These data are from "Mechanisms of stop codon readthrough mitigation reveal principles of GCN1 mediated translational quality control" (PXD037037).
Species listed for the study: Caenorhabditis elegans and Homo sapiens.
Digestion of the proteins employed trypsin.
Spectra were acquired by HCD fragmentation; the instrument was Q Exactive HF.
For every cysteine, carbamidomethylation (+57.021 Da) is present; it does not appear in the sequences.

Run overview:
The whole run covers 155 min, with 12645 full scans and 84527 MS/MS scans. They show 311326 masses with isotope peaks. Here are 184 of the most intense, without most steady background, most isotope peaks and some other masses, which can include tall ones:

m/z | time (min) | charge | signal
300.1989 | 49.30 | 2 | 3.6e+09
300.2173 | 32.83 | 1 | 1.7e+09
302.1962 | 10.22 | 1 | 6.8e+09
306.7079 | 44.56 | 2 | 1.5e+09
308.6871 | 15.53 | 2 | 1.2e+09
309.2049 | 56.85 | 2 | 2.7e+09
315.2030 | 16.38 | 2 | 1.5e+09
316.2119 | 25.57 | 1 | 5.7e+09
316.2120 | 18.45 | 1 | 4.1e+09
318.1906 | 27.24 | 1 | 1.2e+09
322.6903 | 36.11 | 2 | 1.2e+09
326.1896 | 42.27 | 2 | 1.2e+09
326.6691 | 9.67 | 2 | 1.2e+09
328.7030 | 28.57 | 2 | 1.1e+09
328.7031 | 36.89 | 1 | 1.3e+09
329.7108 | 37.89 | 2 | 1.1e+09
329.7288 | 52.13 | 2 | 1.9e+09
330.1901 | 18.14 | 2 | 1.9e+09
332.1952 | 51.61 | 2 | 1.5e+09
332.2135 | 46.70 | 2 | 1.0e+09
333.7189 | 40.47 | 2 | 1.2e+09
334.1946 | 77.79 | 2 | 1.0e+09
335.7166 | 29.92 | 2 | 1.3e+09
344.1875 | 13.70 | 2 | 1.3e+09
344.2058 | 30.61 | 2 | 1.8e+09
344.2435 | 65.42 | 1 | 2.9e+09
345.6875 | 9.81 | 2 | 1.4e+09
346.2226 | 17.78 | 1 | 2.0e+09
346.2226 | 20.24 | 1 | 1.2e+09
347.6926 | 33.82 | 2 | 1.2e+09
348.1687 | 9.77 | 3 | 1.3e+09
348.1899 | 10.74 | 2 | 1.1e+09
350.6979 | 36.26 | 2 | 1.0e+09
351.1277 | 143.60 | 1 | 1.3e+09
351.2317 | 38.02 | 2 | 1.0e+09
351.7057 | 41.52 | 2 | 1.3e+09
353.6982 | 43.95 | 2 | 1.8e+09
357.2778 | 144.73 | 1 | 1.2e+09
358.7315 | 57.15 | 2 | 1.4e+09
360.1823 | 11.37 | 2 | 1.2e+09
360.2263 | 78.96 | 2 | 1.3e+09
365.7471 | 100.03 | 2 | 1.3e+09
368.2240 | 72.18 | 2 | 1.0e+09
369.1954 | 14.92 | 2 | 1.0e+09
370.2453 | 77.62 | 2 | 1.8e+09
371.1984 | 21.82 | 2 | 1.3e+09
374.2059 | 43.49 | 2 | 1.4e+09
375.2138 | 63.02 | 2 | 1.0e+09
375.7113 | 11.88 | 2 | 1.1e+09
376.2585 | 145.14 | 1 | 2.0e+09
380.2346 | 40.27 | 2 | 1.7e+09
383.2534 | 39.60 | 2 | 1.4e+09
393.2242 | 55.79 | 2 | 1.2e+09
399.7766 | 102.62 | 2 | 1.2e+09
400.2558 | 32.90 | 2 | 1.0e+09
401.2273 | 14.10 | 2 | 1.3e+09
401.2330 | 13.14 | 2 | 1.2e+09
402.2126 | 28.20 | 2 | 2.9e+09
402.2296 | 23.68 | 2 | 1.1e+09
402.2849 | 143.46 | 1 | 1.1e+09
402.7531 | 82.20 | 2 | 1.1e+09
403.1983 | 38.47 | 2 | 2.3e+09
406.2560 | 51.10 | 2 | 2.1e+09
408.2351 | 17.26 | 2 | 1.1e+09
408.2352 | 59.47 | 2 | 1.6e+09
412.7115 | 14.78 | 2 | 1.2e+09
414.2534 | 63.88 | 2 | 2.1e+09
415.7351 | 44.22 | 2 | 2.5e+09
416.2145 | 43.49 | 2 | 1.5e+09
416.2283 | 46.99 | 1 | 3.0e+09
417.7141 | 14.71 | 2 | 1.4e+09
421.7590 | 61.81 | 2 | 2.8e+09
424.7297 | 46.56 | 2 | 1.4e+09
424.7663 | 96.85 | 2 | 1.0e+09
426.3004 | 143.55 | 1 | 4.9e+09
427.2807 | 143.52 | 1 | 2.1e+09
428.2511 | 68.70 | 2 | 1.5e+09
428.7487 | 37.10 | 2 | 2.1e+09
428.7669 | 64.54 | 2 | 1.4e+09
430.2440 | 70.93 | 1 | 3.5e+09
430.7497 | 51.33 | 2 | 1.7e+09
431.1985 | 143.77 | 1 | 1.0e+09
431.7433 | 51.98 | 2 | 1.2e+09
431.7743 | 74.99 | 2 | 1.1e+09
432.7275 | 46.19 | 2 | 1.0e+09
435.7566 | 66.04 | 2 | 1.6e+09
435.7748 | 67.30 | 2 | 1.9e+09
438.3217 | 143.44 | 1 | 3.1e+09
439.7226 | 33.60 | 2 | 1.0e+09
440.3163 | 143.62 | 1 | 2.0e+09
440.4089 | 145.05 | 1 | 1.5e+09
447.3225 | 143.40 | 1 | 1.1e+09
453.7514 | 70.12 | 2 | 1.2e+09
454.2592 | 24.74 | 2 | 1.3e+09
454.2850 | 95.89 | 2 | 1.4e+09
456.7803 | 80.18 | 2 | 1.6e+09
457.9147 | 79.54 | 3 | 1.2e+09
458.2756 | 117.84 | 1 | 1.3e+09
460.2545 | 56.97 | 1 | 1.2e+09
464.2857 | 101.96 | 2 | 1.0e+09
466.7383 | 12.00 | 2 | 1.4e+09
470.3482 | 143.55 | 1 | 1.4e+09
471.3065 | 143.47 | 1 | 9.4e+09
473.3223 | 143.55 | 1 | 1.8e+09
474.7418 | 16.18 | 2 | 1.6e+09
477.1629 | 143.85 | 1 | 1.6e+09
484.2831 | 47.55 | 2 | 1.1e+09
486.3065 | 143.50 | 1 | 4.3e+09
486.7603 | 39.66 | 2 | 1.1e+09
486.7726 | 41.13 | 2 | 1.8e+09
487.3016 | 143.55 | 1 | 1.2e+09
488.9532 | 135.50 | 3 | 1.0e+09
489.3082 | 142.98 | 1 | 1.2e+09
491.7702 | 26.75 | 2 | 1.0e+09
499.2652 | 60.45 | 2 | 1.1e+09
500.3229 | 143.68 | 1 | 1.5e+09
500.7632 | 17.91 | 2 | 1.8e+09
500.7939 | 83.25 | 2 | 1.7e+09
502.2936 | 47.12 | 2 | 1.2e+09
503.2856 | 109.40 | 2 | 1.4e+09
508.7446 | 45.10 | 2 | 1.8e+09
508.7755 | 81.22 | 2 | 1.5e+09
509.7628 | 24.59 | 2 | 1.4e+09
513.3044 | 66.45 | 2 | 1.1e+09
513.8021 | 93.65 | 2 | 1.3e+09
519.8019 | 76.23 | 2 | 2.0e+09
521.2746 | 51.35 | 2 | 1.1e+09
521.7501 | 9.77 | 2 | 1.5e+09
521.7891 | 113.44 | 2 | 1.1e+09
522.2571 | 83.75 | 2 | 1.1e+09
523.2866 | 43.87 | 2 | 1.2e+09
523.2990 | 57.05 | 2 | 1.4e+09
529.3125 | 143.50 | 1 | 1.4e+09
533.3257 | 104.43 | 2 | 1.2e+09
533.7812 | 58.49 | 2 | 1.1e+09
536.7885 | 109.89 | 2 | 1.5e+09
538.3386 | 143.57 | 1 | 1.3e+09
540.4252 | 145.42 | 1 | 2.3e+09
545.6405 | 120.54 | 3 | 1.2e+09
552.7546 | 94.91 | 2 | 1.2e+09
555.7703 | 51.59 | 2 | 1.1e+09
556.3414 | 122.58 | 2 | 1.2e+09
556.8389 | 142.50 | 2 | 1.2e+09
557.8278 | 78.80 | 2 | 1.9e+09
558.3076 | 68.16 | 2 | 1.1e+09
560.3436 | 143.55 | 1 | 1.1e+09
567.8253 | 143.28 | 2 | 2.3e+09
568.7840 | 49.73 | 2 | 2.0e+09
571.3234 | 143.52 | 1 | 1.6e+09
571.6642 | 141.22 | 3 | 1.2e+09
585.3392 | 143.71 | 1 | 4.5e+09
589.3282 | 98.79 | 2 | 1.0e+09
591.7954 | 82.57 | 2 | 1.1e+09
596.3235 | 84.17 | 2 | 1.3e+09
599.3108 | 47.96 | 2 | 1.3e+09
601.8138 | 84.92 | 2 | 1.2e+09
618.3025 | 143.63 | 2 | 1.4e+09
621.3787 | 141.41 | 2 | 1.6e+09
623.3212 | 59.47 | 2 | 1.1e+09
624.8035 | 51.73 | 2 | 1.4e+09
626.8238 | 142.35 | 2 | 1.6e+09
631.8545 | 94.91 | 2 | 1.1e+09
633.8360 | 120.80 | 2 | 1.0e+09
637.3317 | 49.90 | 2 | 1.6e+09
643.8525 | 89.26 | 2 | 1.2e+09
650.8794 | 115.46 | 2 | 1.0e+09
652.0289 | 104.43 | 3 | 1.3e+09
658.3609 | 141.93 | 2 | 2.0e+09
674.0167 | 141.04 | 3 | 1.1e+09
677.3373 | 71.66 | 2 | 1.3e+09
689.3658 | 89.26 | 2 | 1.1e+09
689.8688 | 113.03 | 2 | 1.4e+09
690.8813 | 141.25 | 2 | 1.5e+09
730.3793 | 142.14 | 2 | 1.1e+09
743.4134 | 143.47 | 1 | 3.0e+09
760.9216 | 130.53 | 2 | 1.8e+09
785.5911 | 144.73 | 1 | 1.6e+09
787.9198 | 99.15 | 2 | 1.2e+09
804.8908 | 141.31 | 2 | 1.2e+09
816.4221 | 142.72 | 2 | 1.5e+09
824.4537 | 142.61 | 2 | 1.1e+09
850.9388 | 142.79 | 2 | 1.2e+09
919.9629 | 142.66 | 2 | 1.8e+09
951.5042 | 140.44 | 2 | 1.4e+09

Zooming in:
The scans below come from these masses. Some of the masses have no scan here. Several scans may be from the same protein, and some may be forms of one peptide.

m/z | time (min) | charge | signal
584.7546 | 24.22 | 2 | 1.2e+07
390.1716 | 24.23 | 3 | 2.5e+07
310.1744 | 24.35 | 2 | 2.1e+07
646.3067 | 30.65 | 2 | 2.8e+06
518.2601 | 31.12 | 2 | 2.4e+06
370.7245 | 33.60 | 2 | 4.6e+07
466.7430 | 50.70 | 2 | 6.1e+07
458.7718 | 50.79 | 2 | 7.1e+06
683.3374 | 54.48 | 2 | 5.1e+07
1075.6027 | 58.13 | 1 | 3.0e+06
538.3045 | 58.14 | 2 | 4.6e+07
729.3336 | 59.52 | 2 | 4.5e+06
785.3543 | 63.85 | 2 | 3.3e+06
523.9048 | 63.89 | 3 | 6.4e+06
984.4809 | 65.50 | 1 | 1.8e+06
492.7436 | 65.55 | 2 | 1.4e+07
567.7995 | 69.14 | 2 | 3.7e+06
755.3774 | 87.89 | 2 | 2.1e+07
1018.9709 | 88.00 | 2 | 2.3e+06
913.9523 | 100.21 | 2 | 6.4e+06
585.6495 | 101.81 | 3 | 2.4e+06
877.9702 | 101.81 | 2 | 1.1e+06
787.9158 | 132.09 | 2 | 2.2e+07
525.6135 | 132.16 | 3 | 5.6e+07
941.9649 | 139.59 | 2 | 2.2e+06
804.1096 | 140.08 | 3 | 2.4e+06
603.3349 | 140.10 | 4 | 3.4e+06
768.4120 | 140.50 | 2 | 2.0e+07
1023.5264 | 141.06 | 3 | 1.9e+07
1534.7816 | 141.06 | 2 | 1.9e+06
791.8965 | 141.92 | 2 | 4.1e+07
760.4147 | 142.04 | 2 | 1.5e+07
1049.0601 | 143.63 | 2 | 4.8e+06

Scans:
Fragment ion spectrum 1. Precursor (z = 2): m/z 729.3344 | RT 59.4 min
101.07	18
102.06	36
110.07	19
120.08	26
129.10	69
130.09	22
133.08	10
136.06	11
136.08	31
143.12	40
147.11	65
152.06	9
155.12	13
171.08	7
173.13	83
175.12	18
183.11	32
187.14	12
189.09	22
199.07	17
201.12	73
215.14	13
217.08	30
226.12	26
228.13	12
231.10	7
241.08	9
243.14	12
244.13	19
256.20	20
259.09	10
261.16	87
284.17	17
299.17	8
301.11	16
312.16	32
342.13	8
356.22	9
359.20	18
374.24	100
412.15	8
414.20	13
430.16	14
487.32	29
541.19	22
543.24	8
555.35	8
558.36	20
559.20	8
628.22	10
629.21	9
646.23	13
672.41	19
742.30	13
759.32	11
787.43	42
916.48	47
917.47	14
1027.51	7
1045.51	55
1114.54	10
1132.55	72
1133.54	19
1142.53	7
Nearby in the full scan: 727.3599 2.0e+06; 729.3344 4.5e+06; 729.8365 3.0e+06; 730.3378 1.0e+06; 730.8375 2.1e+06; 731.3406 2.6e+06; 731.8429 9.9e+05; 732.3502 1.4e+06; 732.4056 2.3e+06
Peak assignments: no ion series assigned
Proposed peptide: no reliable match

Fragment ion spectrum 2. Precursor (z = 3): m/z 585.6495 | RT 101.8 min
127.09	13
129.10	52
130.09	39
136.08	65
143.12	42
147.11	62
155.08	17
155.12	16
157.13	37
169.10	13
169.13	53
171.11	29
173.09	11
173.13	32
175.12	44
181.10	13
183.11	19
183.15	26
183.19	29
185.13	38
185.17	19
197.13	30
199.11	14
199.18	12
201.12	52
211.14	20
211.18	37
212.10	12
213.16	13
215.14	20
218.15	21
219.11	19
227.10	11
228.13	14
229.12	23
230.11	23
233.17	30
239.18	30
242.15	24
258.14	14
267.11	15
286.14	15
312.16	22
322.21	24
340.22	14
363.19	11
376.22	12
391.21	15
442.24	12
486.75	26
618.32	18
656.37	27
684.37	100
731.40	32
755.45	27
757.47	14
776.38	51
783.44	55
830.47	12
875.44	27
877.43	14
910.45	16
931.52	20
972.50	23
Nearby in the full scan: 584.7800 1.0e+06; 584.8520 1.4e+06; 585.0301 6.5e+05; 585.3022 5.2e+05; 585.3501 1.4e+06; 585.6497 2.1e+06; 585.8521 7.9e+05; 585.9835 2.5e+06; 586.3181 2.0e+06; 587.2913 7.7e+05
Peak assignments: 684.37 [b6], 147.11 [y1], 783.44 [b7], 129.10 [y1-H2O], 201.12 [y2-NH3], 776.38 [y7], 143.12 [a2], 130.09 [y1-NH3], 171.11 [b2], 656.37 [a6], 875.44 [y8], 486.75 [y9 2+], 972.50 [y9], 312.16 [PVD internal], 218.15 [y2], 286.14 [b3], 258.14 [a3], 442.24 [b4]
Proposed peptide: GLDRIEVPVDDNTLAK - 0.99
Source protein: Protein-tyrosine-phosphatase (CELE_F13D11.3, Q19388)

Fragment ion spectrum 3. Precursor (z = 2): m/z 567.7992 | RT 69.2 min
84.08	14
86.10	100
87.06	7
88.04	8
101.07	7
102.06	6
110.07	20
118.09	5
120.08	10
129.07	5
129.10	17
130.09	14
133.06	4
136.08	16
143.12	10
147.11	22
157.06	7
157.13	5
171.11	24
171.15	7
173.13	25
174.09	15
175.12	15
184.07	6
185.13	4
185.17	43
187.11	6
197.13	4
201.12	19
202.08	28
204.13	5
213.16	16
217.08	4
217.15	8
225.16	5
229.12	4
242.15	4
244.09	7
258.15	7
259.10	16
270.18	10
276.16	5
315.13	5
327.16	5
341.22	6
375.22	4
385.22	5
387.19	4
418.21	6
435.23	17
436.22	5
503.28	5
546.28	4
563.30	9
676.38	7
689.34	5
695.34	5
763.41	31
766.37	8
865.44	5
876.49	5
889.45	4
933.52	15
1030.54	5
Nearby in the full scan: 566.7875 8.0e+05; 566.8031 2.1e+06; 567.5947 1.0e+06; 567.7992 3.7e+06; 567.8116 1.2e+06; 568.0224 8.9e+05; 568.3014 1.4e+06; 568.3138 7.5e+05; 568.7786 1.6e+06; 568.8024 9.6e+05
Peak assignments: 86.10 [immonium L/I], 763.41 [y6], 202.08 [b2], 173.13 [LS-CO internal], 171.11 [GL internal], 201.12 [LS internal], 435.23 [y3], 259.10 [b3], 136.08 [immonium Y], 933.52 [y8], 174.09 [a2], 175.12 [y1], 143.12 [GL-CO internal], 676.38 [y5], 258.15 [SGL internal], 87.06 [a1], 101.07 [immonium Q], 418.21 [y3-NH3], 184.07 [b2-H2O], 876.49 [y7], 242.15 [IQ internal]
Proposed peptide: NSGLSIQPYR - 0.99
Source protein: Aspartate aminotransferase (got-2.1, O01804)

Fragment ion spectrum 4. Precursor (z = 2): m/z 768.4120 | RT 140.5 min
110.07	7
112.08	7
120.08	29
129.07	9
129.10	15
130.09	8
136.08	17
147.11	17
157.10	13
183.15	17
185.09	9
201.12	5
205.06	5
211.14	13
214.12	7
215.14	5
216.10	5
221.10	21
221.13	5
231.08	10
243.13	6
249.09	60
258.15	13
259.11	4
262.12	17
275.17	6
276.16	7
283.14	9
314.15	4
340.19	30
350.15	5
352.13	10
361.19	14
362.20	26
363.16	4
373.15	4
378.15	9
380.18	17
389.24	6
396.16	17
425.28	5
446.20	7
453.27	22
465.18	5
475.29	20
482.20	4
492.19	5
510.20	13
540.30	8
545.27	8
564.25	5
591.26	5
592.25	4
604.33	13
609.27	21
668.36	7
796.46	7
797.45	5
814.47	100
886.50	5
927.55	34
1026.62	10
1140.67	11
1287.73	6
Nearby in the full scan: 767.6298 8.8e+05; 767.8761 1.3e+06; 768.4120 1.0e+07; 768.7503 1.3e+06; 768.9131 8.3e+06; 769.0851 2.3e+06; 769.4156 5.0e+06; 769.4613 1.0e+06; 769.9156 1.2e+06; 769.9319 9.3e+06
Peak assignments: 814.47 [y7], 249.09 [b2], 927.55 [y8], 340.19 [PLE internal], 120.08 [immonium F], 362.20 [y3], 453.27 [IPLE internal], 609.27 [b5], 221.10 [a2], 475.29 [y4], 262.12 [FN internal], 183.15 [IP-CO internal], 147.11 [y1], 396.16 [b3], 129.10 [y1-H2O], 361.19 [FNV internal], 604.33 [y5], 211.14 [IP internal], 510.20 [b4], 258.15 [y2-NH3], 1140.67 [y10], 231.08 [b2-H2O], 1026.62 [y9], 185.09 [b2-CH4SO], 378.15 [b3-H2O], 540.30 [PLELS internal], 130.09 [y1-NH3], 545.27 [b5-CH4SO], 446.20 [b4-CH4SO], 668.36 [PLELSQ internal], 214.12 [NV internal], 796.46 [y7-H2O], 275.17 [y2], 243.13 [LE internal], 1287.73 [y11], 215.14 [LE-CO internal], 492.19 [b4-H2O], 591.26 [b5-H2O], 797.45 [y7-NH3], 201.12 [LS internal], 216.10 [SQ internal], 363.16 [TFN internal], 592.25 [b5-NH3]
Proposed peptide: M(ox)TFNVIPLELSQK - 0.99
Source protein: L51_S25_CI-B8 domain-containing protein (CELE_Y54G11A.17, C0Z3L6)

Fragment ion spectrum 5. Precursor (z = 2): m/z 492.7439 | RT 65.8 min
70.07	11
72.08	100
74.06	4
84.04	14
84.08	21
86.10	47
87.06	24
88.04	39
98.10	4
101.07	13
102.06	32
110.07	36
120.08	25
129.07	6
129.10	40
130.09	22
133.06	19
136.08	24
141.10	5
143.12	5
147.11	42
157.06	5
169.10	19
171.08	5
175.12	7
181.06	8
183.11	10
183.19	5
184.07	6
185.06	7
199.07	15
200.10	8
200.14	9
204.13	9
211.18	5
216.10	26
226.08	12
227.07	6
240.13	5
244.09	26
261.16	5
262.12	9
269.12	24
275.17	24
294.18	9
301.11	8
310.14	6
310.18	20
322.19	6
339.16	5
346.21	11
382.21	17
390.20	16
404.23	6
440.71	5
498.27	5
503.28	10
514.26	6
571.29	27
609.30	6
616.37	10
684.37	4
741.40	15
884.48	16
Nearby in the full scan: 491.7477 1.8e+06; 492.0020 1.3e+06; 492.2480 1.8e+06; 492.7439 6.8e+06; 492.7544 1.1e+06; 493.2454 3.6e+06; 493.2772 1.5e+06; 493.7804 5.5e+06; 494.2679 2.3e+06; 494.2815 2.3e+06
Peak assignments: 86.10 [immonium L/I], 147.11 [y1], 129.10 [y1-H2O], 102.06 [immonium E], 571.29 [y5], 244.09 [b2], 216.10 [a2], 120.08 [immonium F], 87.06 [a1], 136.08 [immonium Y], 130.09 [y1-NH3], 84.08 [immonium K-NH3], 310.18 [y2], 741.40 [y7], 84.04 [immonium E-H2O], 226.08 [b2-H2O], 262.12 [GGF internal], 301.11 [b3], 227.07 [b2-NH3], 514.26 [y4], 684.37 [y6]
Proposed peptide: NEGIGGFYK - 0.99
Source protein: Mitochondrial 2-oxodicarboxylate carrier (slc-25a21, O62347)

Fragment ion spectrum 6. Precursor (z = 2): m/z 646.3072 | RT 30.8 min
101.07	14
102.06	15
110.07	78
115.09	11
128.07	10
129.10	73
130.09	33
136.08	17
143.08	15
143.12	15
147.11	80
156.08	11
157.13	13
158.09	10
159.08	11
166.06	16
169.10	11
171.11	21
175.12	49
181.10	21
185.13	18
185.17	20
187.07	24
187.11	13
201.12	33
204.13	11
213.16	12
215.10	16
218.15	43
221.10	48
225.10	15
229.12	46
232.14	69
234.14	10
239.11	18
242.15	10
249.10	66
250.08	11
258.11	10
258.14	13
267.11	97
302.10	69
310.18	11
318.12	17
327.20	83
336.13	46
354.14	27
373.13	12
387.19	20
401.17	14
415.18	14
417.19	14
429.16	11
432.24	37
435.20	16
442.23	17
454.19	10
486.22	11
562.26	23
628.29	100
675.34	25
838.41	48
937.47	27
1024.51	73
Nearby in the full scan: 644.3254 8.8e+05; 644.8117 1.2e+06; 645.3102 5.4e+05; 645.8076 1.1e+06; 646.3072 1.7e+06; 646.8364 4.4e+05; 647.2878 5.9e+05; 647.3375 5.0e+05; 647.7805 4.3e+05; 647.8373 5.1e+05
Peak assignments: 267.11 [b2], 110.07 [immonium H], 1024.51 [y9], 232.14 [y2], 249.10 [b2-H2O], 175.12 [y1], 838.41 [y7], 336.13 [b3-H2O], 937.47 [y8], 354.14 [b3], 675.34 [y6], 562.26 [y5], 239.11 [a2], 136.08 [immonium Y], 435.20 [b4-H2O], 102.06 [a1], 158.09 [y1-NH3]
Proposed peptide: EHSVYLTNDGR selected as M+1 - 0.90
Source protein: Aspartate aminotransferase (got-2.1, O01804)

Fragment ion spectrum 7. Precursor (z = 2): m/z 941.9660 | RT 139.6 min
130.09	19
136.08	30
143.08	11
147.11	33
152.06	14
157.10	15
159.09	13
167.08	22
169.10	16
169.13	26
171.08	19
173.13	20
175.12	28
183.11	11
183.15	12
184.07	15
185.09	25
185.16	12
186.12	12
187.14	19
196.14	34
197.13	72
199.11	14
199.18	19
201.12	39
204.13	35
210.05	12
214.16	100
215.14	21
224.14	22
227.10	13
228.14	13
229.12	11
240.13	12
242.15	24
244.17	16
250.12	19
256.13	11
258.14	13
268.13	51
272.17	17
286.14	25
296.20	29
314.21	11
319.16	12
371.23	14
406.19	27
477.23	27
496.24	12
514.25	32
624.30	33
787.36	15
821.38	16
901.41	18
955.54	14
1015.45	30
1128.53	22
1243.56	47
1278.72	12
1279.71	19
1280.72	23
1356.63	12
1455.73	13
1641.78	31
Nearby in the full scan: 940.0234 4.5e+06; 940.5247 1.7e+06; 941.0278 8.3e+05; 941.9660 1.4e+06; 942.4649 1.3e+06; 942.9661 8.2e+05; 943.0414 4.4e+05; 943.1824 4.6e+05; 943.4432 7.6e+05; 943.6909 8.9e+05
Peak assignments: 214.16 [a2], 268.13 [PST-H2O internal], 1243.56 [y11], 204.13 [y2], 147.11 [y1], 624.30 [y6], 514.25 [PSTID internal], 1641.78 [y15], 136.08 [immonium Y], 1015.45 [y9], 406.19 [y4], 477.23 [y5], 286.14 [PST internal], 242.15 [b2], 224.14 [b2-H2O], 1128.53 [y10], 130.09 [y1-NH3], 901.41 [y8], 821.38 [y15 2+], 787.36 [y7], 1356.63 [y12], 186.12 [y2-H2O], 319.16 [y3]
Proposed peptide: QLPSTIDLNNYFASDGK - 0.99
Source protein: NUP160 middle TPR domain-containing protein (npp-6, Q8T8M4)

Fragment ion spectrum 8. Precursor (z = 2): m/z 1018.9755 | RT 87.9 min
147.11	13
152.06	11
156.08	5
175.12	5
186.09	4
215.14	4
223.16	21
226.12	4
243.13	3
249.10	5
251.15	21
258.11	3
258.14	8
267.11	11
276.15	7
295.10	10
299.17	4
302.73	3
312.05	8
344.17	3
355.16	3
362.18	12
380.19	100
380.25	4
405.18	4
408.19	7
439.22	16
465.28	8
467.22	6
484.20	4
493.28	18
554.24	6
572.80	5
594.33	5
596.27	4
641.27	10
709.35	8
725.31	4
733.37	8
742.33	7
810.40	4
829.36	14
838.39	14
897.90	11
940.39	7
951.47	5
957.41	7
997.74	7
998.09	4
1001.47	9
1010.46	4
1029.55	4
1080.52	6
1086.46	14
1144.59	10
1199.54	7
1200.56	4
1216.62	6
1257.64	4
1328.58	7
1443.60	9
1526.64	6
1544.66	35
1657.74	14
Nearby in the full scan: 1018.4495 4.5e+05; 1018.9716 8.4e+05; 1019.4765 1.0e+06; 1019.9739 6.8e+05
Peak assignments: 380.19 [b3], 1544.66 [y13], 251.15 [HI internal], 223.16 [HI-CO internal], 493.28 [b4], 439.22 [y3], 1086.46 [y9], 838.39 [b7], 1657.74 [y14], 829.36 [y7], 147.11 [y1], 362.18 [b3-H2O], 897.90 [y15 2+], 267.11 [EH internal], 641.27 [y5], 1443.60 [y12], 709.35 [b6], 465.28 [a4], 258.14 [y2-H2O], 276.15 [y2], 957.41 [y8], 742.33 [y6], 1328.58 [y11], 1199.54 [y10], 940.39 [y8-NH3], 467.22 [HITD internal], 1526.64 [y13-H2O], 1080.52 [b9], 554.24 [y4], 249.10 [EH-H2O internal], 951.47 [b8], 594.33 [b5], 215.14 [a2], 596.27 [b10-NH3 2+], 1010.46 [precursor-NH3 2+], 810.40 [a7], 243.13 [b2]
Proposed peptide: IEHITDEIEQSTSDYEK - 0.99
Source protein: Chaperonin homolog Hsp-60, mitochondrial (hsp-60, P50140)

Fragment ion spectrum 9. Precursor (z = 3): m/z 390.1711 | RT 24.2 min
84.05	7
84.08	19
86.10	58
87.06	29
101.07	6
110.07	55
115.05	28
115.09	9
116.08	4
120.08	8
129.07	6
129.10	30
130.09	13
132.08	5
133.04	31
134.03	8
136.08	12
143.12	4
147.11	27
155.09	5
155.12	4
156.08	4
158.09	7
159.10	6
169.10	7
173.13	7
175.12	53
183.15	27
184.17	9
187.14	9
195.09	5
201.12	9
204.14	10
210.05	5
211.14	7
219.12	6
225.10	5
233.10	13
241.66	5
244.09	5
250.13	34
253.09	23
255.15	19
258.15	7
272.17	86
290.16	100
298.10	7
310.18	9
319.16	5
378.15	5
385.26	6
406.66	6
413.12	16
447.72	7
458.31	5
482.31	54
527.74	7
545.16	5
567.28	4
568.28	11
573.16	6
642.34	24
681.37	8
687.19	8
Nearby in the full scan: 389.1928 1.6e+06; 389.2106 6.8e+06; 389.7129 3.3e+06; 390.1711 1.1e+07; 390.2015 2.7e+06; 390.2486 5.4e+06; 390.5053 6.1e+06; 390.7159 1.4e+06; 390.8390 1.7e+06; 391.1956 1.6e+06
Peak assignments: 272.17 [y2], 86.10 [immonium L/I], 110.07 [immonium H], 482.31 [y4], 175.12 [y1], 133.04 [immonium C(cam)], 87.06 [a2], 115.05 [b2], 183.15 [PI-CO internal], 642.34 [y5], 253.09 [DH internal], 255.15 [y2-NH3], 413.12 [CDH internal], 687.19 [b6], 158.09 [y1-NH3], 298.10 [HC internal], 211.14 [PI internal], 527.74 [y8 2+], 447.72 [y7 2+], 385.26 [y3], 573.16 [CDHC internal], 225.10 [DH-CO internal], 241.66 [y4 2+]
Proposed peptide: GGCDHCPIPR - 0.99
Source protein: Nematode cuticle collagen N-terminal domain-containing protein (col-73, P91250)

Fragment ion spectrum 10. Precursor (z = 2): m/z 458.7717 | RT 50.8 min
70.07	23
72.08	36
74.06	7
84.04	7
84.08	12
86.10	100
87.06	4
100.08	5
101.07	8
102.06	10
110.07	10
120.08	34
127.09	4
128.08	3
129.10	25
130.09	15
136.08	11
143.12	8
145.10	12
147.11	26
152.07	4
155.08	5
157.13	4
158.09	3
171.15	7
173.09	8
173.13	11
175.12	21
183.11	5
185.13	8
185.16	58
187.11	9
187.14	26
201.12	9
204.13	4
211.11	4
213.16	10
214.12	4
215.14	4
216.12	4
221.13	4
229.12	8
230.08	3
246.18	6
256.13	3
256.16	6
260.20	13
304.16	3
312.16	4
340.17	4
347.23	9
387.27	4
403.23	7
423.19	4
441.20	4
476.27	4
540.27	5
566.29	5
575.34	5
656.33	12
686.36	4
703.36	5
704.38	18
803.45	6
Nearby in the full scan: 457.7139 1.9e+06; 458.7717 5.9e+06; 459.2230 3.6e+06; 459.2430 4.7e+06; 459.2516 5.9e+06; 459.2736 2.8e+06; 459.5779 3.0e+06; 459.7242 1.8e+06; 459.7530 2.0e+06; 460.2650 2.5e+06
Peak assignments: 86.10 [immonium L/I], 185.16 [a2], 72.08 [immonium V], 147.11 [y1], 129.10 [y1-H2O], 704.38 [y6], 130.09 [y1-NH3], 84.08 [immonium K-NH3], 173.13 [TV-CO internal], 213.16 [b2], 102.06 [immonium E], 347.23 [y3], 201.12 [TV internal], 229.12 [VE internal], 74.06 [immonium T], 84.04 [immonium E-H2O], 246.18 [y2], 803.45 [y7], 575.34 [y5], 183.11 [TV-H2O internal], 476.27 [y4], 211.11 [VE-H2O internal]
Proposed peptide: LVEVETVK - 0.99
Source protein: Nematode cuticle collagen N-terminal domain-containing protein (col-73, P91250)

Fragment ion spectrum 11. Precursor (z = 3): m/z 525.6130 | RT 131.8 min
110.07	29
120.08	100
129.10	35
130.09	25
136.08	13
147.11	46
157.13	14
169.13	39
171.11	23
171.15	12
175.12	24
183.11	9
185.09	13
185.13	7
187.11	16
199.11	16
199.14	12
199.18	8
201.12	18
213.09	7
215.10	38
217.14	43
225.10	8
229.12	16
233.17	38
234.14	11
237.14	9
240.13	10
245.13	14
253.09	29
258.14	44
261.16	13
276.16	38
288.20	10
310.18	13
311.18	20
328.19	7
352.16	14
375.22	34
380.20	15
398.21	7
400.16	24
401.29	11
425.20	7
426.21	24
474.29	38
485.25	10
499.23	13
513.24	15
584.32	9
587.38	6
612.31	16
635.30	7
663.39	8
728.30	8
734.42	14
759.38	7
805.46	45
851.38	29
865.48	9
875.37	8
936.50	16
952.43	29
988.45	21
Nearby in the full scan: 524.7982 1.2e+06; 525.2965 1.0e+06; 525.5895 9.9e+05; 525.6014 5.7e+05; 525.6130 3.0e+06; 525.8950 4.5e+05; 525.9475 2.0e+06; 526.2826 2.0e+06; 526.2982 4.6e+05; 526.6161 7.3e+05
Peak assignments: 120.08 [immonium F], 147.11 [y1], 258.14 [y2-H2O], 233.17 [a2], 474.29 [y4], 276.16 [y2], 129.10 [y1-H2O], 375.22 [y3], 110.07 [immonium H], 130.09 [y1-NH3], 400.16 [FDH internal], 988.45 [b8], 612.31 [b5], 513.24 [b4], 352.16 [DHV internal], 499.23 [FDHV internal], 261.16 [b2], 485.25 [a4], 584.32 [a5], 328.19 [DIV internal], 759.38 [b6], 587.38 [y5]
Proposed peptide: LFDHVFNDIVVEK - 0.99
Source protein: Dolichyl-diphosphooligosaccharide--protein glycosyltransferase subunit 1 (ribo-1, Q9GZH4)

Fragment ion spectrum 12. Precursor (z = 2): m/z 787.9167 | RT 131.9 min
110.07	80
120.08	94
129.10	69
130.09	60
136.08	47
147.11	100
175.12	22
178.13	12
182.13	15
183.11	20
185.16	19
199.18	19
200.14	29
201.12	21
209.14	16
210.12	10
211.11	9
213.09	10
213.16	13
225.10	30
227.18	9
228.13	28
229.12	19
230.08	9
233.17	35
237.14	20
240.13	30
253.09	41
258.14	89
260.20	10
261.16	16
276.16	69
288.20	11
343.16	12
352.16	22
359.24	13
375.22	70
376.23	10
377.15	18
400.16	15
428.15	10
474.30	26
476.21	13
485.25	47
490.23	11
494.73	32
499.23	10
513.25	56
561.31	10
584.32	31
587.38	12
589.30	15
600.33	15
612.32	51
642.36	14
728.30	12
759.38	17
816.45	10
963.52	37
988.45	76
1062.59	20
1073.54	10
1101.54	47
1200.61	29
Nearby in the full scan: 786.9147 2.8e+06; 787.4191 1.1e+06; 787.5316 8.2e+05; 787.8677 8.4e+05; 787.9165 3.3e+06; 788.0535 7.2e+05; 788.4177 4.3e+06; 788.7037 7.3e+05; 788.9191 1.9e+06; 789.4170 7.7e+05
The same neutral mass as scan 11, at another charge and at about the same time. Shared peaks include that scan's b5, b6, b8, y1, y2, y3, y4 and y5.
Peak assignments: 147.11 [y1], 120.08 [immonium F], 258.14 [y2-H2O], 110.07 [immonium H], 988.45 [b8], 375.22 [y3], 276.16 [y2], 129.10 [y1-H2O], 130.09 [y1-NH3], 513.25 [b4], 612.32 [b5], 1101.54 [b9], 485.25 [a4], 253.09 [DH internal], 963.52 [y8], 233.17 [a2], 494.73 [b8 2+], 584.32 [a5], 225.10 [DH-CO internal], 1200.61 [b10], 474.30 [y4], 352.16 [DHV internal], 201.12 [DI-CO internal], 1062.59 [y9], 237.14 [HV internal], 185.16 [IV-CO internal], 229.12 [DI internal], 377.15 [FND internal], 759.38 [b6], 261.16 [b2], 209.14 [HV-CO internal], 400.16 [FDH internal], 600.33 [y10 2+], 213.16 [IV internal], 476.21 [VFND internal], 587.38 [y5], 343.16 [NDI internal], 490.23 [FNDI internal], 816.45 [y7], 1073.54 [a9], 499.23 [FDHV internal], 230.08 [ND internal]
Proposed peptide: LFDHVFNDIVVEK - 0.99
Source protein: Dolichyl-diphosphooligosaccharide--protein glycosyltransferase subunit 1 (ribo-1, Q9GZH4)

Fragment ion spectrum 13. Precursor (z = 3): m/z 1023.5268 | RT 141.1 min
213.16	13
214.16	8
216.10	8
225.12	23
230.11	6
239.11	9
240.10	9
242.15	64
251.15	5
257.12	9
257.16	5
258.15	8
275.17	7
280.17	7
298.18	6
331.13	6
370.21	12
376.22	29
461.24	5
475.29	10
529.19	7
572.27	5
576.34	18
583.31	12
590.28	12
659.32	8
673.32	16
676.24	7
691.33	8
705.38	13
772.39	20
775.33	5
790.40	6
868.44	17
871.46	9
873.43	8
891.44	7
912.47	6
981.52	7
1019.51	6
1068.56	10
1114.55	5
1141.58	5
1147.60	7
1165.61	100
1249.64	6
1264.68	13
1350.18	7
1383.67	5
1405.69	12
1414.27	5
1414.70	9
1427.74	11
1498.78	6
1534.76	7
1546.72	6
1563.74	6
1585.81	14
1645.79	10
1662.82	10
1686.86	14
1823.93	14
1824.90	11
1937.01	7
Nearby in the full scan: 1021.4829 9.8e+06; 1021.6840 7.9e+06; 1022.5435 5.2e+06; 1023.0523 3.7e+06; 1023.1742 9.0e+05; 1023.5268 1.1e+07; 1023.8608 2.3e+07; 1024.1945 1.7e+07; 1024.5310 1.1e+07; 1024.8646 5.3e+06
Peak assignments: 1165.61 [y10], 242.15 [b2], 376.22 [y3], 225.12 [b2-NH3], 576.34 [y5], 868.44 [y7], 1686.86 [y15], 1585.81 [y14], 1823.93 [y16], 1264.68 [y11], 213.16 [VL internal], 705.38 [y6], 370.21 [b3], 1405.69 [y25-NH3 2+], 590.28 [PSLYE internal], 583.31 [y10 2+], 1427.74 [y12], 475.29 [y4], 1068.56 [y9], 257.12 [QQ internal], 239.11 [HT internal], 216.10 [QS internal], 258.15 [y2-NH3], 691.33 [PSLYET internal], 214.16 [a2], 981.52 [y8], 280.17 [PSL-H2O internal], 275.17 [y2], 1937.01 [y17], 1350.18 [y24 2+], 1147.60 [y10-H2O], 1498.78 [y13], 230.11 [TQ internal], 298.18 [PSL internal], 912.47 [y16 2+], 331.13 [QSD internal], 572.27 [b5], 1114.55 [b10-H2O], 251.15 [LH internal], 461.24 [PSLY internal], 257.16 [y2-H2O]
Proposed peptide: IQQSDSQFVVLHTSAYVPSLYETVTQK - 0.99
Source protein: Dolichyl-diphosphooligosaccharide--protein glycosyltransferase subunit 1 (ribo-1, Q9GZH4)

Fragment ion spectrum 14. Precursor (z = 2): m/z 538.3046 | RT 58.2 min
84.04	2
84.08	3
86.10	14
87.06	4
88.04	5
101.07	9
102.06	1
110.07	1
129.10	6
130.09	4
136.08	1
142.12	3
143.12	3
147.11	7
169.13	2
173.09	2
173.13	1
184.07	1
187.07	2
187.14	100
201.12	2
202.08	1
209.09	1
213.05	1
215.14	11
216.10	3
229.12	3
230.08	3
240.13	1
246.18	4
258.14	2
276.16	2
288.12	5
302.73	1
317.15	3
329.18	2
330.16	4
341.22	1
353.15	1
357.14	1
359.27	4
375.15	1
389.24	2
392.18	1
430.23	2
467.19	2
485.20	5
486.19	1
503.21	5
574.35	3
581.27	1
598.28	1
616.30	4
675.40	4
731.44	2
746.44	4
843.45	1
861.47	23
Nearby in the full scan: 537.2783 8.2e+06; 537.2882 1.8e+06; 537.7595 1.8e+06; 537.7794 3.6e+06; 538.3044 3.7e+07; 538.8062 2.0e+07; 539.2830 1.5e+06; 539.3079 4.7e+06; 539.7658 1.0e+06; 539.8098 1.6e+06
Peak assignments: 187.14 [a2], 861.47 [y8], 86.10 [immonium L/I], 215.14 [b2], 101.07 [immonium Q], 147.11 [y1], 129.10 [y1-H2O], 88.04 [immonium D], 288.12 [DAT internal], 746.44 [y7], 359.27 [y3], 130.09 [y1-NH3], 246.18 [y2], 675.40 [y6], 330.16 [b3], 84.08 [immonium K-NH3], 229.12 [ID internal], 216.10 [SQ internal], 574.35 [y5], 317.15 [TSQ internal], 201.12 [ID-CO internal], 84.04 [immonium Q-NH3], 187.07 [DA internal], 329.18 [SQI internal], 173.09 [AT internal], 843.45 [y8-H2O], 341.22 [QIV internal], 375.15 [DATS internal]
Proposed peptide: TIDATSQIVK - 0.99
Source protein: Dolichyl-diphosphooligosaccharide--protein glycosyltransferase subunit 1 (ribo-1, Q9GZH4)

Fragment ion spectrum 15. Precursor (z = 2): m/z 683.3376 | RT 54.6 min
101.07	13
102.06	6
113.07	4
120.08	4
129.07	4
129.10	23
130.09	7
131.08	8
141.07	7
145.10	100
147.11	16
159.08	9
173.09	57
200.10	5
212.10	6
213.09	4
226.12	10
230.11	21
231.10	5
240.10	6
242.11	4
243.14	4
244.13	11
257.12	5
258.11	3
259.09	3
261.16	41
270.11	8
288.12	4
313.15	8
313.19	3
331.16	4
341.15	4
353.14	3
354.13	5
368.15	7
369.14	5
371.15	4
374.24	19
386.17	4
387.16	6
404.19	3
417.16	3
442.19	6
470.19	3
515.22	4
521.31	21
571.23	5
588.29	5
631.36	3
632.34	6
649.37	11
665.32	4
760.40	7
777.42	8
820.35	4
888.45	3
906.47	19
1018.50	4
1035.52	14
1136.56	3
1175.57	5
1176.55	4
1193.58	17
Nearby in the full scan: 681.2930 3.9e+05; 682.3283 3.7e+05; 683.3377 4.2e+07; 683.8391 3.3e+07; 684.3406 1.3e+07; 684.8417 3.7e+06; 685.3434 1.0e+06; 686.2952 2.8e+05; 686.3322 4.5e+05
Peak assignments: 145.10 [a2], 173.09 [b2], 261.16 [y2], 129.10 [y1-H2O], 521.31 [y4], 230.11 [b3], 374.24 [y3], 906.47 [y7], 1193.58 [y10], 147.11 [y1], 1035.52 [y8], 101.07 [immonium Q], 244.13 [y2-NH3], 649.37 [y5], 159.08 [GT internal], 131.08 [GT-CO internal], 270.11 [GTE-H2O internal], 777.42 [y6], 313.15 [b4-H2O], 130.09 [y1-NH3], 760.40 [y6-NH3], 141.07 [GT-H2O internal], 632.34 [y5-NH3], 212.10 [b3-H2O], 442.19 [b5-H2O], 240.10 [EQ-H2O internal], 102.06 [immonium E], 231.10 [TE internal], 588.29 [y10-H2O 2+], 1175.57 [y10-H2O], 257.12 [QQ internal], 571.23 [b6-H2O], 213.09 [TE-H2O internal], 243.14 [y2-H2O], 120.08 [immonium F], 331.16 [b4], 1176.55 [y10-NH3], 288.12 [GTE internal], 386.17 [EQQ internal], 129.07 [AG internal], 1136.56 [y9], 259.09 [EE internal], 258.11 [EQ internal], 417.16 [GTEE internal]
Proposed peptide: TAGTEEQQFLNK - 0.99
Source protein: Dolichyl-diphosphooligosaccharide--protein glycosyltransferase subunit 1 (ribo-1, Q9GZH4)

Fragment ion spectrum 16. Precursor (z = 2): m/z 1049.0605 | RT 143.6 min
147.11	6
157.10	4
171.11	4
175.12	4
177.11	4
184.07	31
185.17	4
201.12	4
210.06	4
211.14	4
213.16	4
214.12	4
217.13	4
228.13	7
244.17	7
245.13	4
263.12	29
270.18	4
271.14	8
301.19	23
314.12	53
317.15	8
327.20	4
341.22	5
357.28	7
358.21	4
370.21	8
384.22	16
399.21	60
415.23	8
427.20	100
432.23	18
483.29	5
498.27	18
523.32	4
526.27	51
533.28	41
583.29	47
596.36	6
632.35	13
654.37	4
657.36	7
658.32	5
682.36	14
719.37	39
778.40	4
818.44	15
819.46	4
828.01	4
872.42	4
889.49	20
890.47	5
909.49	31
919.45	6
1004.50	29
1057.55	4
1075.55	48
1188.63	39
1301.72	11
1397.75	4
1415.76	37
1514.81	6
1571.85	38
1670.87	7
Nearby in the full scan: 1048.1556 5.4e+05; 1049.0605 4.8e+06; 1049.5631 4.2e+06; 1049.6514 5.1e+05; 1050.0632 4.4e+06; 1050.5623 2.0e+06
Peak assignments: 427.20 [b4], 399.21 [a4], 314.12 [b3], 526.27 [b5], 1075.55 [y11], 583.29 [b6], 533.28 [y5], 1188.63 [y12], 719.37 [y7], 1571.85 [y16], 1415.76 [y14], 909.49 [b9], 1004.50 [y10], 301.19 [y3], 889.49 [y9], 498.27 [a5], 432.23 [y4], 384.22 [GVNL internal], 818.44 [y8], 682.36 [b7], 632.35 [y6], 1301.72 [y13], 370.21 [VGVN internal], 271.14 [GVN internal], 244.17 [y2], 228.13 [NL internal], 147.11 [y1], 341.22 [NLL internal], 214.12 [VN internal], 185.17 [LV-CO internal], 201.12 [VT internal], 270.18 [LVG internal], 213.16 [LV internal], 1397.75 [y14-H2O], 157.10 [VG internal], 171.11 [AV internal], 654.37 [a7], 778.40 [b8-H2O], 327.20 [VNL internal]
Proposed peptide: (pyro)-QAMLVGVNLLADAVSVTMGPK - 0.99
Source protein: Chaperonin homolog Hsp-60, mitochondrial (hsp-60, P50140)

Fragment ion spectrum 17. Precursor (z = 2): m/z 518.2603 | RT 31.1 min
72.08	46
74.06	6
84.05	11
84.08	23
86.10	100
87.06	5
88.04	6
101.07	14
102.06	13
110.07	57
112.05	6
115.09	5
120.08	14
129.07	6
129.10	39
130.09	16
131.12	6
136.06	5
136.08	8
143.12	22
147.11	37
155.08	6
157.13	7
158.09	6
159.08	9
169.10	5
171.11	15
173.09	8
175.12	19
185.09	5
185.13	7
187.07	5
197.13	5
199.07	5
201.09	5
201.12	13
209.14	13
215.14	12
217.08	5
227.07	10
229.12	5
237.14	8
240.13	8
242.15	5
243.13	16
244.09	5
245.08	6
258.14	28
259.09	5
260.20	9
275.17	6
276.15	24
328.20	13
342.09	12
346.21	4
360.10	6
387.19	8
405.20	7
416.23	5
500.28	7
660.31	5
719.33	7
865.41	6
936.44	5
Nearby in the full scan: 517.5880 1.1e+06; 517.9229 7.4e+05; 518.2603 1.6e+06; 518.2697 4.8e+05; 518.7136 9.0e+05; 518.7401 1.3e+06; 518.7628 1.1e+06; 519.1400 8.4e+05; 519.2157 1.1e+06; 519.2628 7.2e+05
Peak assignments: 72.08 [immonium V], 129.10 [y1-H2O], 147.11 [y1], 258.14 [a3], 84.08 [immonium K-NH3], 143.12 [a2], 130.09 [y1-NH3], 171.11 [b2], 101.07 [immonium Q], 120.08 [immonium F], 102.06 [immonium E], 328.20 [y3-H2O], 84.05 [immonium E-H2O], 88.04 [immonium D], 865.41 [y7], 275.17 [y2], 936.44 [y8], 346.21 [y3]
Proposed peptide: VADFEQAQK - 0.99
Source protein: NUP160 middle TPR domain-containing protein (npp-6, Q8T8M4)

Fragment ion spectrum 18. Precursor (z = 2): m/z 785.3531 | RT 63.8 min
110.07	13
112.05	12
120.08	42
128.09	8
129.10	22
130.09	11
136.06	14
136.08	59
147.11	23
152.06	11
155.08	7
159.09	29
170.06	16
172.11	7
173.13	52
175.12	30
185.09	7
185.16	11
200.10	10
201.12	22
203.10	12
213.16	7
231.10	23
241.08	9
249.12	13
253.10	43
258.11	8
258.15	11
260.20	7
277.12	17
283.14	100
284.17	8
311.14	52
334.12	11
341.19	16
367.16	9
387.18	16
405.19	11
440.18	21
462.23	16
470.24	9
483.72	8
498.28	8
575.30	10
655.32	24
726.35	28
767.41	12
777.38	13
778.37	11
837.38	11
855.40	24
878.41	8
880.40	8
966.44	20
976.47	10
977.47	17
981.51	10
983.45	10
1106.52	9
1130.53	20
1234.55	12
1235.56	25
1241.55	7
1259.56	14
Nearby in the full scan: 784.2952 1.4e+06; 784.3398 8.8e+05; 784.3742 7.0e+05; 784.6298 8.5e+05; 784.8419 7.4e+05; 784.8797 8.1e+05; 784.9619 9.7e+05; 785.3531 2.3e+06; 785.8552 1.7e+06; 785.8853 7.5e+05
Peak assignments: 283.14 [a2], 136.08 [immonium Y], 311.14 [b2], 120.08 [immonium F], 726.35 [y7], 855.40 [y8], 655.32 [y6], 147.11 [y1], 129.10 [y1-H2O], 440.18 [b3], 966.44 [y9-NH3], 1130.53 [y10], 277.12 [FE internal], 341.19 [y3], 1259.56 [y11], 249.12 [FE-CO internal], 110.07 [immonium H], 130.09 [y1-NH3], 837.38 [y8-H2O], 983.45 [y9], 470.24 [y4], 483.72 [y9-NH3 2+], 284.17 [y2], 258.11 [QE internal], 1241.55 [y11-H2O]
Proposed peptide: YFEFQEAGQEGHK - 0.99
Source protein: Probable actin-related protein 2/3 complex subunit 2 (arx-4, Q8WTM6)

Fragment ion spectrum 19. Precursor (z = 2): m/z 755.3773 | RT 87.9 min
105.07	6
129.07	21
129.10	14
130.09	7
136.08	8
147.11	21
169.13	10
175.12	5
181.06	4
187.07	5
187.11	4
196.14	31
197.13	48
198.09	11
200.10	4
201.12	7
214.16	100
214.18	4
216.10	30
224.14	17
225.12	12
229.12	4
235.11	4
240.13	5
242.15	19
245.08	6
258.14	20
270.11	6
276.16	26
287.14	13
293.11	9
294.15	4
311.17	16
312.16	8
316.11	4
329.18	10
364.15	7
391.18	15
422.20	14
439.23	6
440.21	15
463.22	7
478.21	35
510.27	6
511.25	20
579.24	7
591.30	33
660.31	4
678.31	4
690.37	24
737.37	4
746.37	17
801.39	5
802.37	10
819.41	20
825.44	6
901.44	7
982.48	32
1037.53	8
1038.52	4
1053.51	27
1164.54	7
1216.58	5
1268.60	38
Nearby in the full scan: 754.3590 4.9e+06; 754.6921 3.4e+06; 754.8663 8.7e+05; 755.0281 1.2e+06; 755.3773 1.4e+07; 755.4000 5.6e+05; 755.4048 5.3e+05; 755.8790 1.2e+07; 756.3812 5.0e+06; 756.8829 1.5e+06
Peak assignments: 214.16 [a2], 1268.60 [y11], 478.21 [y4], 591.30 [y5], 982.48 [y8], 216.10 [SQ internal], 1053.51 [y9], 276.16 [y2], 690.37 [y6], 147.11 [y1], 819.41 [y7], 511.25 [b5-NH3], 258.14 [y2-H2O], 242.15 [b2], 224.14 [b2-H2O], 746.37 [precursor-H2O 2+], 311.17 [b3-H2O], 440.21 [b4-NH3], 391.18 [y3], 129.10 [y1-H2O], 287.14 [SQA internal], 225.12 [b2-NH3], 198.09 [SQ-H2O internal], 329.18 [b3], 802.37 [b7-H2O], 293.11 [YE internal], 312.16 [b3-NH3], 136.08 [immonium Y], 130.09 [y1-NH3], 901.44 [b8-H2O], 463.22 [AYEV internal], 364.15 [AYE internal], 1164.54 [y10-NH3], 201.12 [IS internal], 510.27 [b5-H2O], 245.08 [DE internal], 439.23 [b4-H2O], 1216.58 [b11-H2O], 229.12 [EV internal], 235.11 [AY internal], 200.10 [QA internal]
Proposed peptide: QISQAYEVLSDEK - 0.99
Source protein: DNaJ domain (Prokaryotic heat shock protein) (dnj-12, O45502)

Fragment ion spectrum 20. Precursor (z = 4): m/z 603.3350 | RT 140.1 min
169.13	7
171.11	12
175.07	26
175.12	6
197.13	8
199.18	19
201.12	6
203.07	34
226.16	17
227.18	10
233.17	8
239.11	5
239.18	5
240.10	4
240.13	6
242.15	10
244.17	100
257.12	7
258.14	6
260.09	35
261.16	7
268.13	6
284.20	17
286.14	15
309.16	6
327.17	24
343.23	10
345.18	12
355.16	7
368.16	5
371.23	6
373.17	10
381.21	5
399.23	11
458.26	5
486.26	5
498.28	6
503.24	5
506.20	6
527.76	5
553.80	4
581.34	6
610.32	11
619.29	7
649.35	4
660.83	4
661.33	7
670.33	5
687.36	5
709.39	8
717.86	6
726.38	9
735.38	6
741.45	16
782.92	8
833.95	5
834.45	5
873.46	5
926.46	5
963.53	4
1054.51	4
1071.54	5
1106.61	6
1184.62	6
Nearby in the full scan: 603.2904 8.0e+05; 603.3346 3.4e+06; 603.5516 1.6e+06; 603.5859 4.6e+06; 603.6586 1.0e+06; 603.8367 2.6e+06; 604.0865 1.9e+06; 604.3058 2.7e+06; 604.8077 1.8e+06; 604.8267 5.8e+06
Peak assignments: 244.17 [y2], 260.09 [b3], 203.07 [b2], 175.07 [a2], 199.18 [LL-CO internal], 284.20 [GLL internal], 226.16 [y2-H2O], 741.45 [y7], 286.14 [DGL internal], 171.11 [GL internal], 345.18 [a4], 399.23 [DGLL internal], 242.15 [LQ internal], 227.18 [LL internal], 343.23 [y3], 373.17 [b4], 709.39 [b7-H2O], 197.13 [VP internal], 169.13 [VP-CO internal], 355.16 [b4-H2O], 257.12 [QQ internal], 201.12 [SI internal], 371.23 [y7 2+], 834.45 [y15-NH3 2+ isotope], 486.26 [b5], 503.24 [HHLD internal], 833.95 [y15-NH3 2+], 458.26 [a5], 649.35 [y12-NH3 2+]
Proposed peptide: SDGLLLQQQIAHHLDPTSIVPK - 0.90
Source protein: Zinc finger protein zfp-1 (zfp-1, P34447)

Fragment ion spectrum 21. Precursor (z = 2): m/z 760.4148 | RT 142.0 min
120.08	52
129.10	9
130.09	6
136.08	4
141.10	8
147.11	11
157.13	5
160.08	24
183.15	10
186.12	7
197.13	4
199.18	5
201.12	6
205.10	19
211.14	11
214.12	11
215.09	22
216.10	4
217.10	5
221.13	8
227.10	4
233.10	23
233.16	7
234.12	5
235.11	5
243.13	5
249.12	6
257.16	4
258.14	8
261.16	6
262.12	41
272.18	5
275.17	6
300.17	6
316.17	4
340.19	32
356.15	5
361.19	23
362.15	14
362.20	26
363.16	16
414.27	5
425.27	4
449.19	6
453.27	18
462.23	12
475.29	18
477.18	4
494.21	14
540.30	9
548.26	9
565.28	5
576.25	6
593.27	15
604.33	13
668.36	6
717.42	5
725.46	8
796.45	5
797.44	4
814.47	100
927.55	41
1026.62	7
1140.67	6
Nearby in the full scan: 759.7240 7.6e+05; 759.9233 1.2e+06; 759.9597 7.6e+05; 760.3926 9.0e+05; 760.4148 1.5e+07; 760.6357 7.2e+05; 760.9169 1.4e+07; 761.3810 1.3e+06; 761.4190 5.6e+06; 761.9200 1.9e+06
Relative to scan 4, this peptide measures about 15.99 Da lighter. Shared peaks include scan 4's y2, y3, y4, y5, y7, y8, y9 and y10. Moved by the same mass: that scan's b2 to 233.10, b4 to 494.21, b5 to 593.27.
Peak assignments: 814.47 [y7], 120.08 [immonium F], 262.12 [FN internal], 927.55 [y8], 340.19 [PLE internal], 362.20 [y3], 233.10 [b2], 361.19 [FNV internal], 215.09 [b2-H2O], 205.10 [a2], 453.27 [IPLE internal], 475.29 [y4], 363.16 [TFN internal], 593.27 [b5], 362.15 [b3-H2O], 494.21 [b4], 604.33 [y5], 462.23 [TFNV internal], 211.14 [IP internal], 147.11 [y1], 214.12 [NV internal], 183.15 [IP-CO internal], 540.30 [PLELS internal], 129.10 [y1-H2O], 221.13 [TF-CO internal], 258.14 [y2-NH3], 186.12 [NV-CO internal], 1026.62 [y9], 201.12 [LS internal], 275.17 [y2], 576.25 [b5-NH3], 1140.67 [y10], 668.36 [PLELSQ internal], 249.12 [TF internal], 130.09 [y1-NH3], 234.12 [FN-CO internal], 717.42 [y6], 796.45 [y7-H2O], 565.28 [a5], 243.13 [LE internal], 797.44 [y7-NH3], 257.16 [y2-H2O], 477.18 [b4-NH3], 216.10 [SQ internal]
Proposed peptide: MTFNVIPLELSQK - 0.99
Source protein: L51_S25_CI-B8 domain-containing protein (CELE_Y54G11A.17, C0Z3L6)

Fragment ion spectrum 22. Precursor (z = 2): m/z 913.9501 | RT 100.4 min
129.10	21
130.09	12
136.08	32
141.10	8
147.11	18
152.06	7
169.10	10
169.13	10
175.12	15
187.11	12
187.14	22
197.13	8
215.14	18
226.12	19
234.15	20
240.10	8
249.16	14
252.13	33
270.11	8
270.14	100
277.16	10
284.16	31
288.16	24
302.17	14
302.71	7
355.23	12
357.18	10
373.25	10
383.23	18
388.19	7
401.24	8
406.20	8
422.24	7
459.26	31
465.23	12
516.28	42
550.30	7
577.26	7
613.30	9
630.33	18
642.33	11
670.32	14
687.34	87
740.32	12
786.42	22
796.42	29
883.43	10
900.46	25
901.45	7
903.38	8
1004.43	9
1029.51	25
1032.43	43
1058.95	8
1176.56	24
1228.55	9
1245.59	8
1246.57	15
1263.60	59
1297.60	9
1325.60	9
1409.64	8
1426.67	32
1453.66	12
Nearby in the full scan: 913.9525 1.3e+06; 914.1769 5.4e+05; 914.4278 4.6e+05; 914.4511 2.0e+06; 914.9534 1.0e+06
Peak assignments: 270.14 [b3-H2O], 687.34 [y7], 1263.60 [y12], 516.28 [y5], 136.08 [immonium Y], 1426.67 [y13], 284.16 [STL-H2O internal], 459.26 [y4], 1029.51 [y10], 900.46 [y9], 288.16 [b3], 1176.56 [y11], 786.42 [y8], 187.14 [TL-CO internal], 129.10 [y1-H2O], 234.15 [y2], 226.12 [PQ internal], 630.33 [y6], 383.23 [b4-H2O], 147.11 [y1], 215.14 [TL internal], 1246.57 [y12-NH3], 249.16 [LY-CO internal], 670.32 [y7-NH3], 302.17 [STL internal], 465.23 [STLY internal], 187.11 [b2], 130.09 [y1-NH3], 169.10 [b2-H2O], 373.25 [a4], 277.16 [LY internal], 883.43 [y9-NH3], 613.30 [y6-NH3], 197.13 [TL-H2O internal], 1245.59 [y12-H2O], 1409.64 [y13-NH3], 401.24 [b4]
Proposed peptide: VSTLYSFENVGNGPQSK - 0.99
Source protein: Dolichyl-diphosphooligosaccharide--protein glycosyltransferase subunit 1 (ribo-1, Q9GZH4)

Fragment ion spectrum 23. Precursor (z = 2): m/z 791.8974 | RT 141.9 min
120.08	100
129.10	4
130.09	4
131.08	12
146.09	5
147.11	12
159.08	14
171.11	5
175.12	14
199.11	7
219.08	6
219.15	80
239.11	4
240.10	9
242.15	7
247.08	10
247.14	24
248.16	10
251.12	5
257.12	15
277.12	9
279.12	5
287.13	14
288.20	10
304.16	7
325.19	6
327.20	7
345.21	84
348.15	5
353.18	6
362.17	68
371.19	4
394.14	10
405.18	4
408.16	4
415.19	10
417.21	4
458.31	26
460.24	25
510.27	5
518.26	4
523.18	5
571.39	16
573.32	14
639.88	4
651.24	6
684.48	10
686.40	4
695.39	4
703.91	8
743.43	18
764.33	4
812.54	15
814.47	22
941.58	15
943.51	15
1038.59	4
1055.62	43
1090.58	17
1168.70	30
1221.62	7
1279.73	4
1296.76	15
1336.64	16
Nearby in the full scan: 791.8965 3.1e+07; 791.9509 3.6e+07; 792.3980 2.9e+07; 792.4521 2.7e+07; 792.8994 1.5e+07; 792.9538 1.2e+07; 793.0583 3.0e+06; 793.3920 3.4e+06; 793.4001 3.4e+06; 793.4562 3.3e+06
Peak assignments: 120.08 [immonium F], 345.21 [y3], 219.15 [a2], 362.17 [b3], 460.24 [y4], 247.14 [b2], 814.47 [y8], 743.43 [y7], 1090.58 [y10], 1336.64 [y12], 943.51 [y9], 573.32 [y5], 147.11 [y1], 247.08 [DM internal], 248.16 [y2], 394.14 [DMF internal], 277.12 [FE internal], 327.20 [y3-H2O], 242.15 [AGI internal], 199.11 [PT internal], 1221.62 [y11], 219.08 [DM-CO internal], 171.11 [GI internal], 348.15 [FEA internal], 523.18 [DMFE internal], 279.12 [MF internal], 251.12 [MF-CO internal], 129.10 [y1-H2O], 408.16 [MFE internal], 371.19 [EAGI internal], 686.40 [y6], 405.18 [FEAG internal], 130.09 [y1-NH3]
Proposed peptide: FVDMFEAGIIDPTK - 0.99
Source protein: Chaperonin homolog Hsp-60, mitochondrial (hsp-60, P50140)

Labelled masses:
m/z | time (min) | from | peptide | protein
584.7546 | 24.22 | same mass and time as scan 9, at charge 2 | GGCDHCPIPR | col-73
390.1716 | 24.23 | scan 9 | GGCDHCPIPR | col-73
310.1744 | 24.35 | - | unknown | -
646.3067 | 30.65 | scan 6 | EHSVYLTNDGR selected as M+1 | got-2.1
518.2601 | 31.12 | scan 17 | VADFEQAQK | npp-6
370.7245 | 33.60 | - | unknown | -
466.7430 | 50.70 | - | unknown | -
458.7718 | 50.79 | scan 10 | LVEVETVK | col-73
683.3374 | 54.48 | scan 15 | TAGTEEQQFLNK | ribo-1
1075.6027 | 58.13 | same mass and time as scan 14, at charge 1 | TIDATSQIVK | ribo-1
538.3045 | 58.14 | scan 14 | TIDATSQIVK | ribo-1
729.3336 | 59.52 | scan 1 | unknown | -
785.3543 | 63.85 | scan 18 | YFEFQEAGQEGHK | arx-4
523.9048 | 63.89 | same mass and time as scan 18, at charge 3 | YFEFQEAGQEGHK | arx-4
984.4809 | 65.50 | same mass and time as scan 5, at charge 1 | NEGIGGFYK | slc-25a21
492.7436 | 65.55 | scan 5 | NEGIGGFYK | slc-25a21
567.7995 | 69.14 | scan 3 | NSGLSIQPYR | got-2.1
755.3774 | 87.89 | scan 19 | QISQAYEVLSDEK | dnj-12
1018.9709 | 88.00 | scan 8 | IEHITDEIEQSTSDYEK | hsp-60
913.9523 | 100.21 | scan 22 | VSTLYSFENVGNGPQSK | ribo-1
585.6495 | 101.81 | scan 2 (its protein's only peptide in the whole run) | GLDRIEVPVDDNTLAK | Protein-tyrosine-phosphatase (Q19388) (rests on one peptide)
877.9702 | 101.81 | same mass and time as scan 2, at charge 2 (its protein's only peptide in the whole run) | GLDRIEVPVDDNTLAK | Protein-tyrosine-phosphatase (Q19388) (rests on one peptide)
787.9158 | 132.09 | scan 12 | LFDHVFNDIVVEK | ribo-1
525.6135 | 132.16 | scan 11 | LFDHVFNDIVVEK | ribo-1
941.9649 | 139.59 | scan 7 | QLPSTIDLNNYFASDGK | npp-6
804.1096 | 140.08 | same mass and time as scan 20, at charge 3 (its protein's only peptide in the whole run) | SDGLLLQQQIAHHLDPTSIVPK | zfp-1 (rests on one peptide)
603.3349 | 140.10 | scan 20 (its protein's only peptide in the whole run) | SDGLLLQQQIAHHLDPTSIVPK | zfp-1 (rests on one peptide)
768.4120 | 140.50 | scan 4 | M(ox)TFNVIPLELSQK | L51_S25_CI-B8 domain-containing protein (C0Z3L6)
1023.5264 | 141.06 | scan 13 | IQQSDSQFVVLHTSAYVPSLYETVTQK | ribo-1
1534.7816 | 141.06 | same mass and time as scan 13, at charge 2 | IQQSDSQFVVLHTSAYVPSLYETVTQK | ribo-1
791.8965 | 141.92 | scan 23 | FVDMFEAGIIDPTK | hsp-60
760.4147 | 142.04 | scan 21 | MTFNVIPLELSQK | L51_S25_CI-B8 domain-containing protein (C0Z3L6)
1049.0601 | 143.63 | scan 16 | (pyro)-QAMLVGVNLLADAVSVTMGPK | hsp-60

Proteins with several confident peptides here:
- Scans 3 and 6: 2 peptides of Aspartate aminotransferase (got-2.1, O01804). These scans cover residues 160-169 and 386-396 of its 419 residues.
- Scans 7 and 17: 2 peptides of NUP160 middle TPR domain-containing protein (npp-6, Q8T8M4). These scans cover residues 265-281 and 1509-1517 of its 1525 residues.
- Scans 8, 16 and 23: 3 peptides of Chaperonin homolog Hsp-60, mitochondrial (hsp-60, P50140). These scans cover residues 29-49, 362-378 and 502-515 of its 568 residues.
- Scans 9 and 10: 2 peptides of Nematode cuticle collagen N-terminal domain-containing protein (col-73, P91250). These scans cover residues 9-16 and 271-280 of its 285 residues.
- Scans 11, 12, 13, 14, 15 and 22: 5 peptides of Dolichyl-diphosphooligosaccharide--protein glycosyltransferase subunit 1 (ribo-1, Q9GZH4). These scans cover residues 27-53, 127-153, 338-350 and 560-571 of its 586 residues.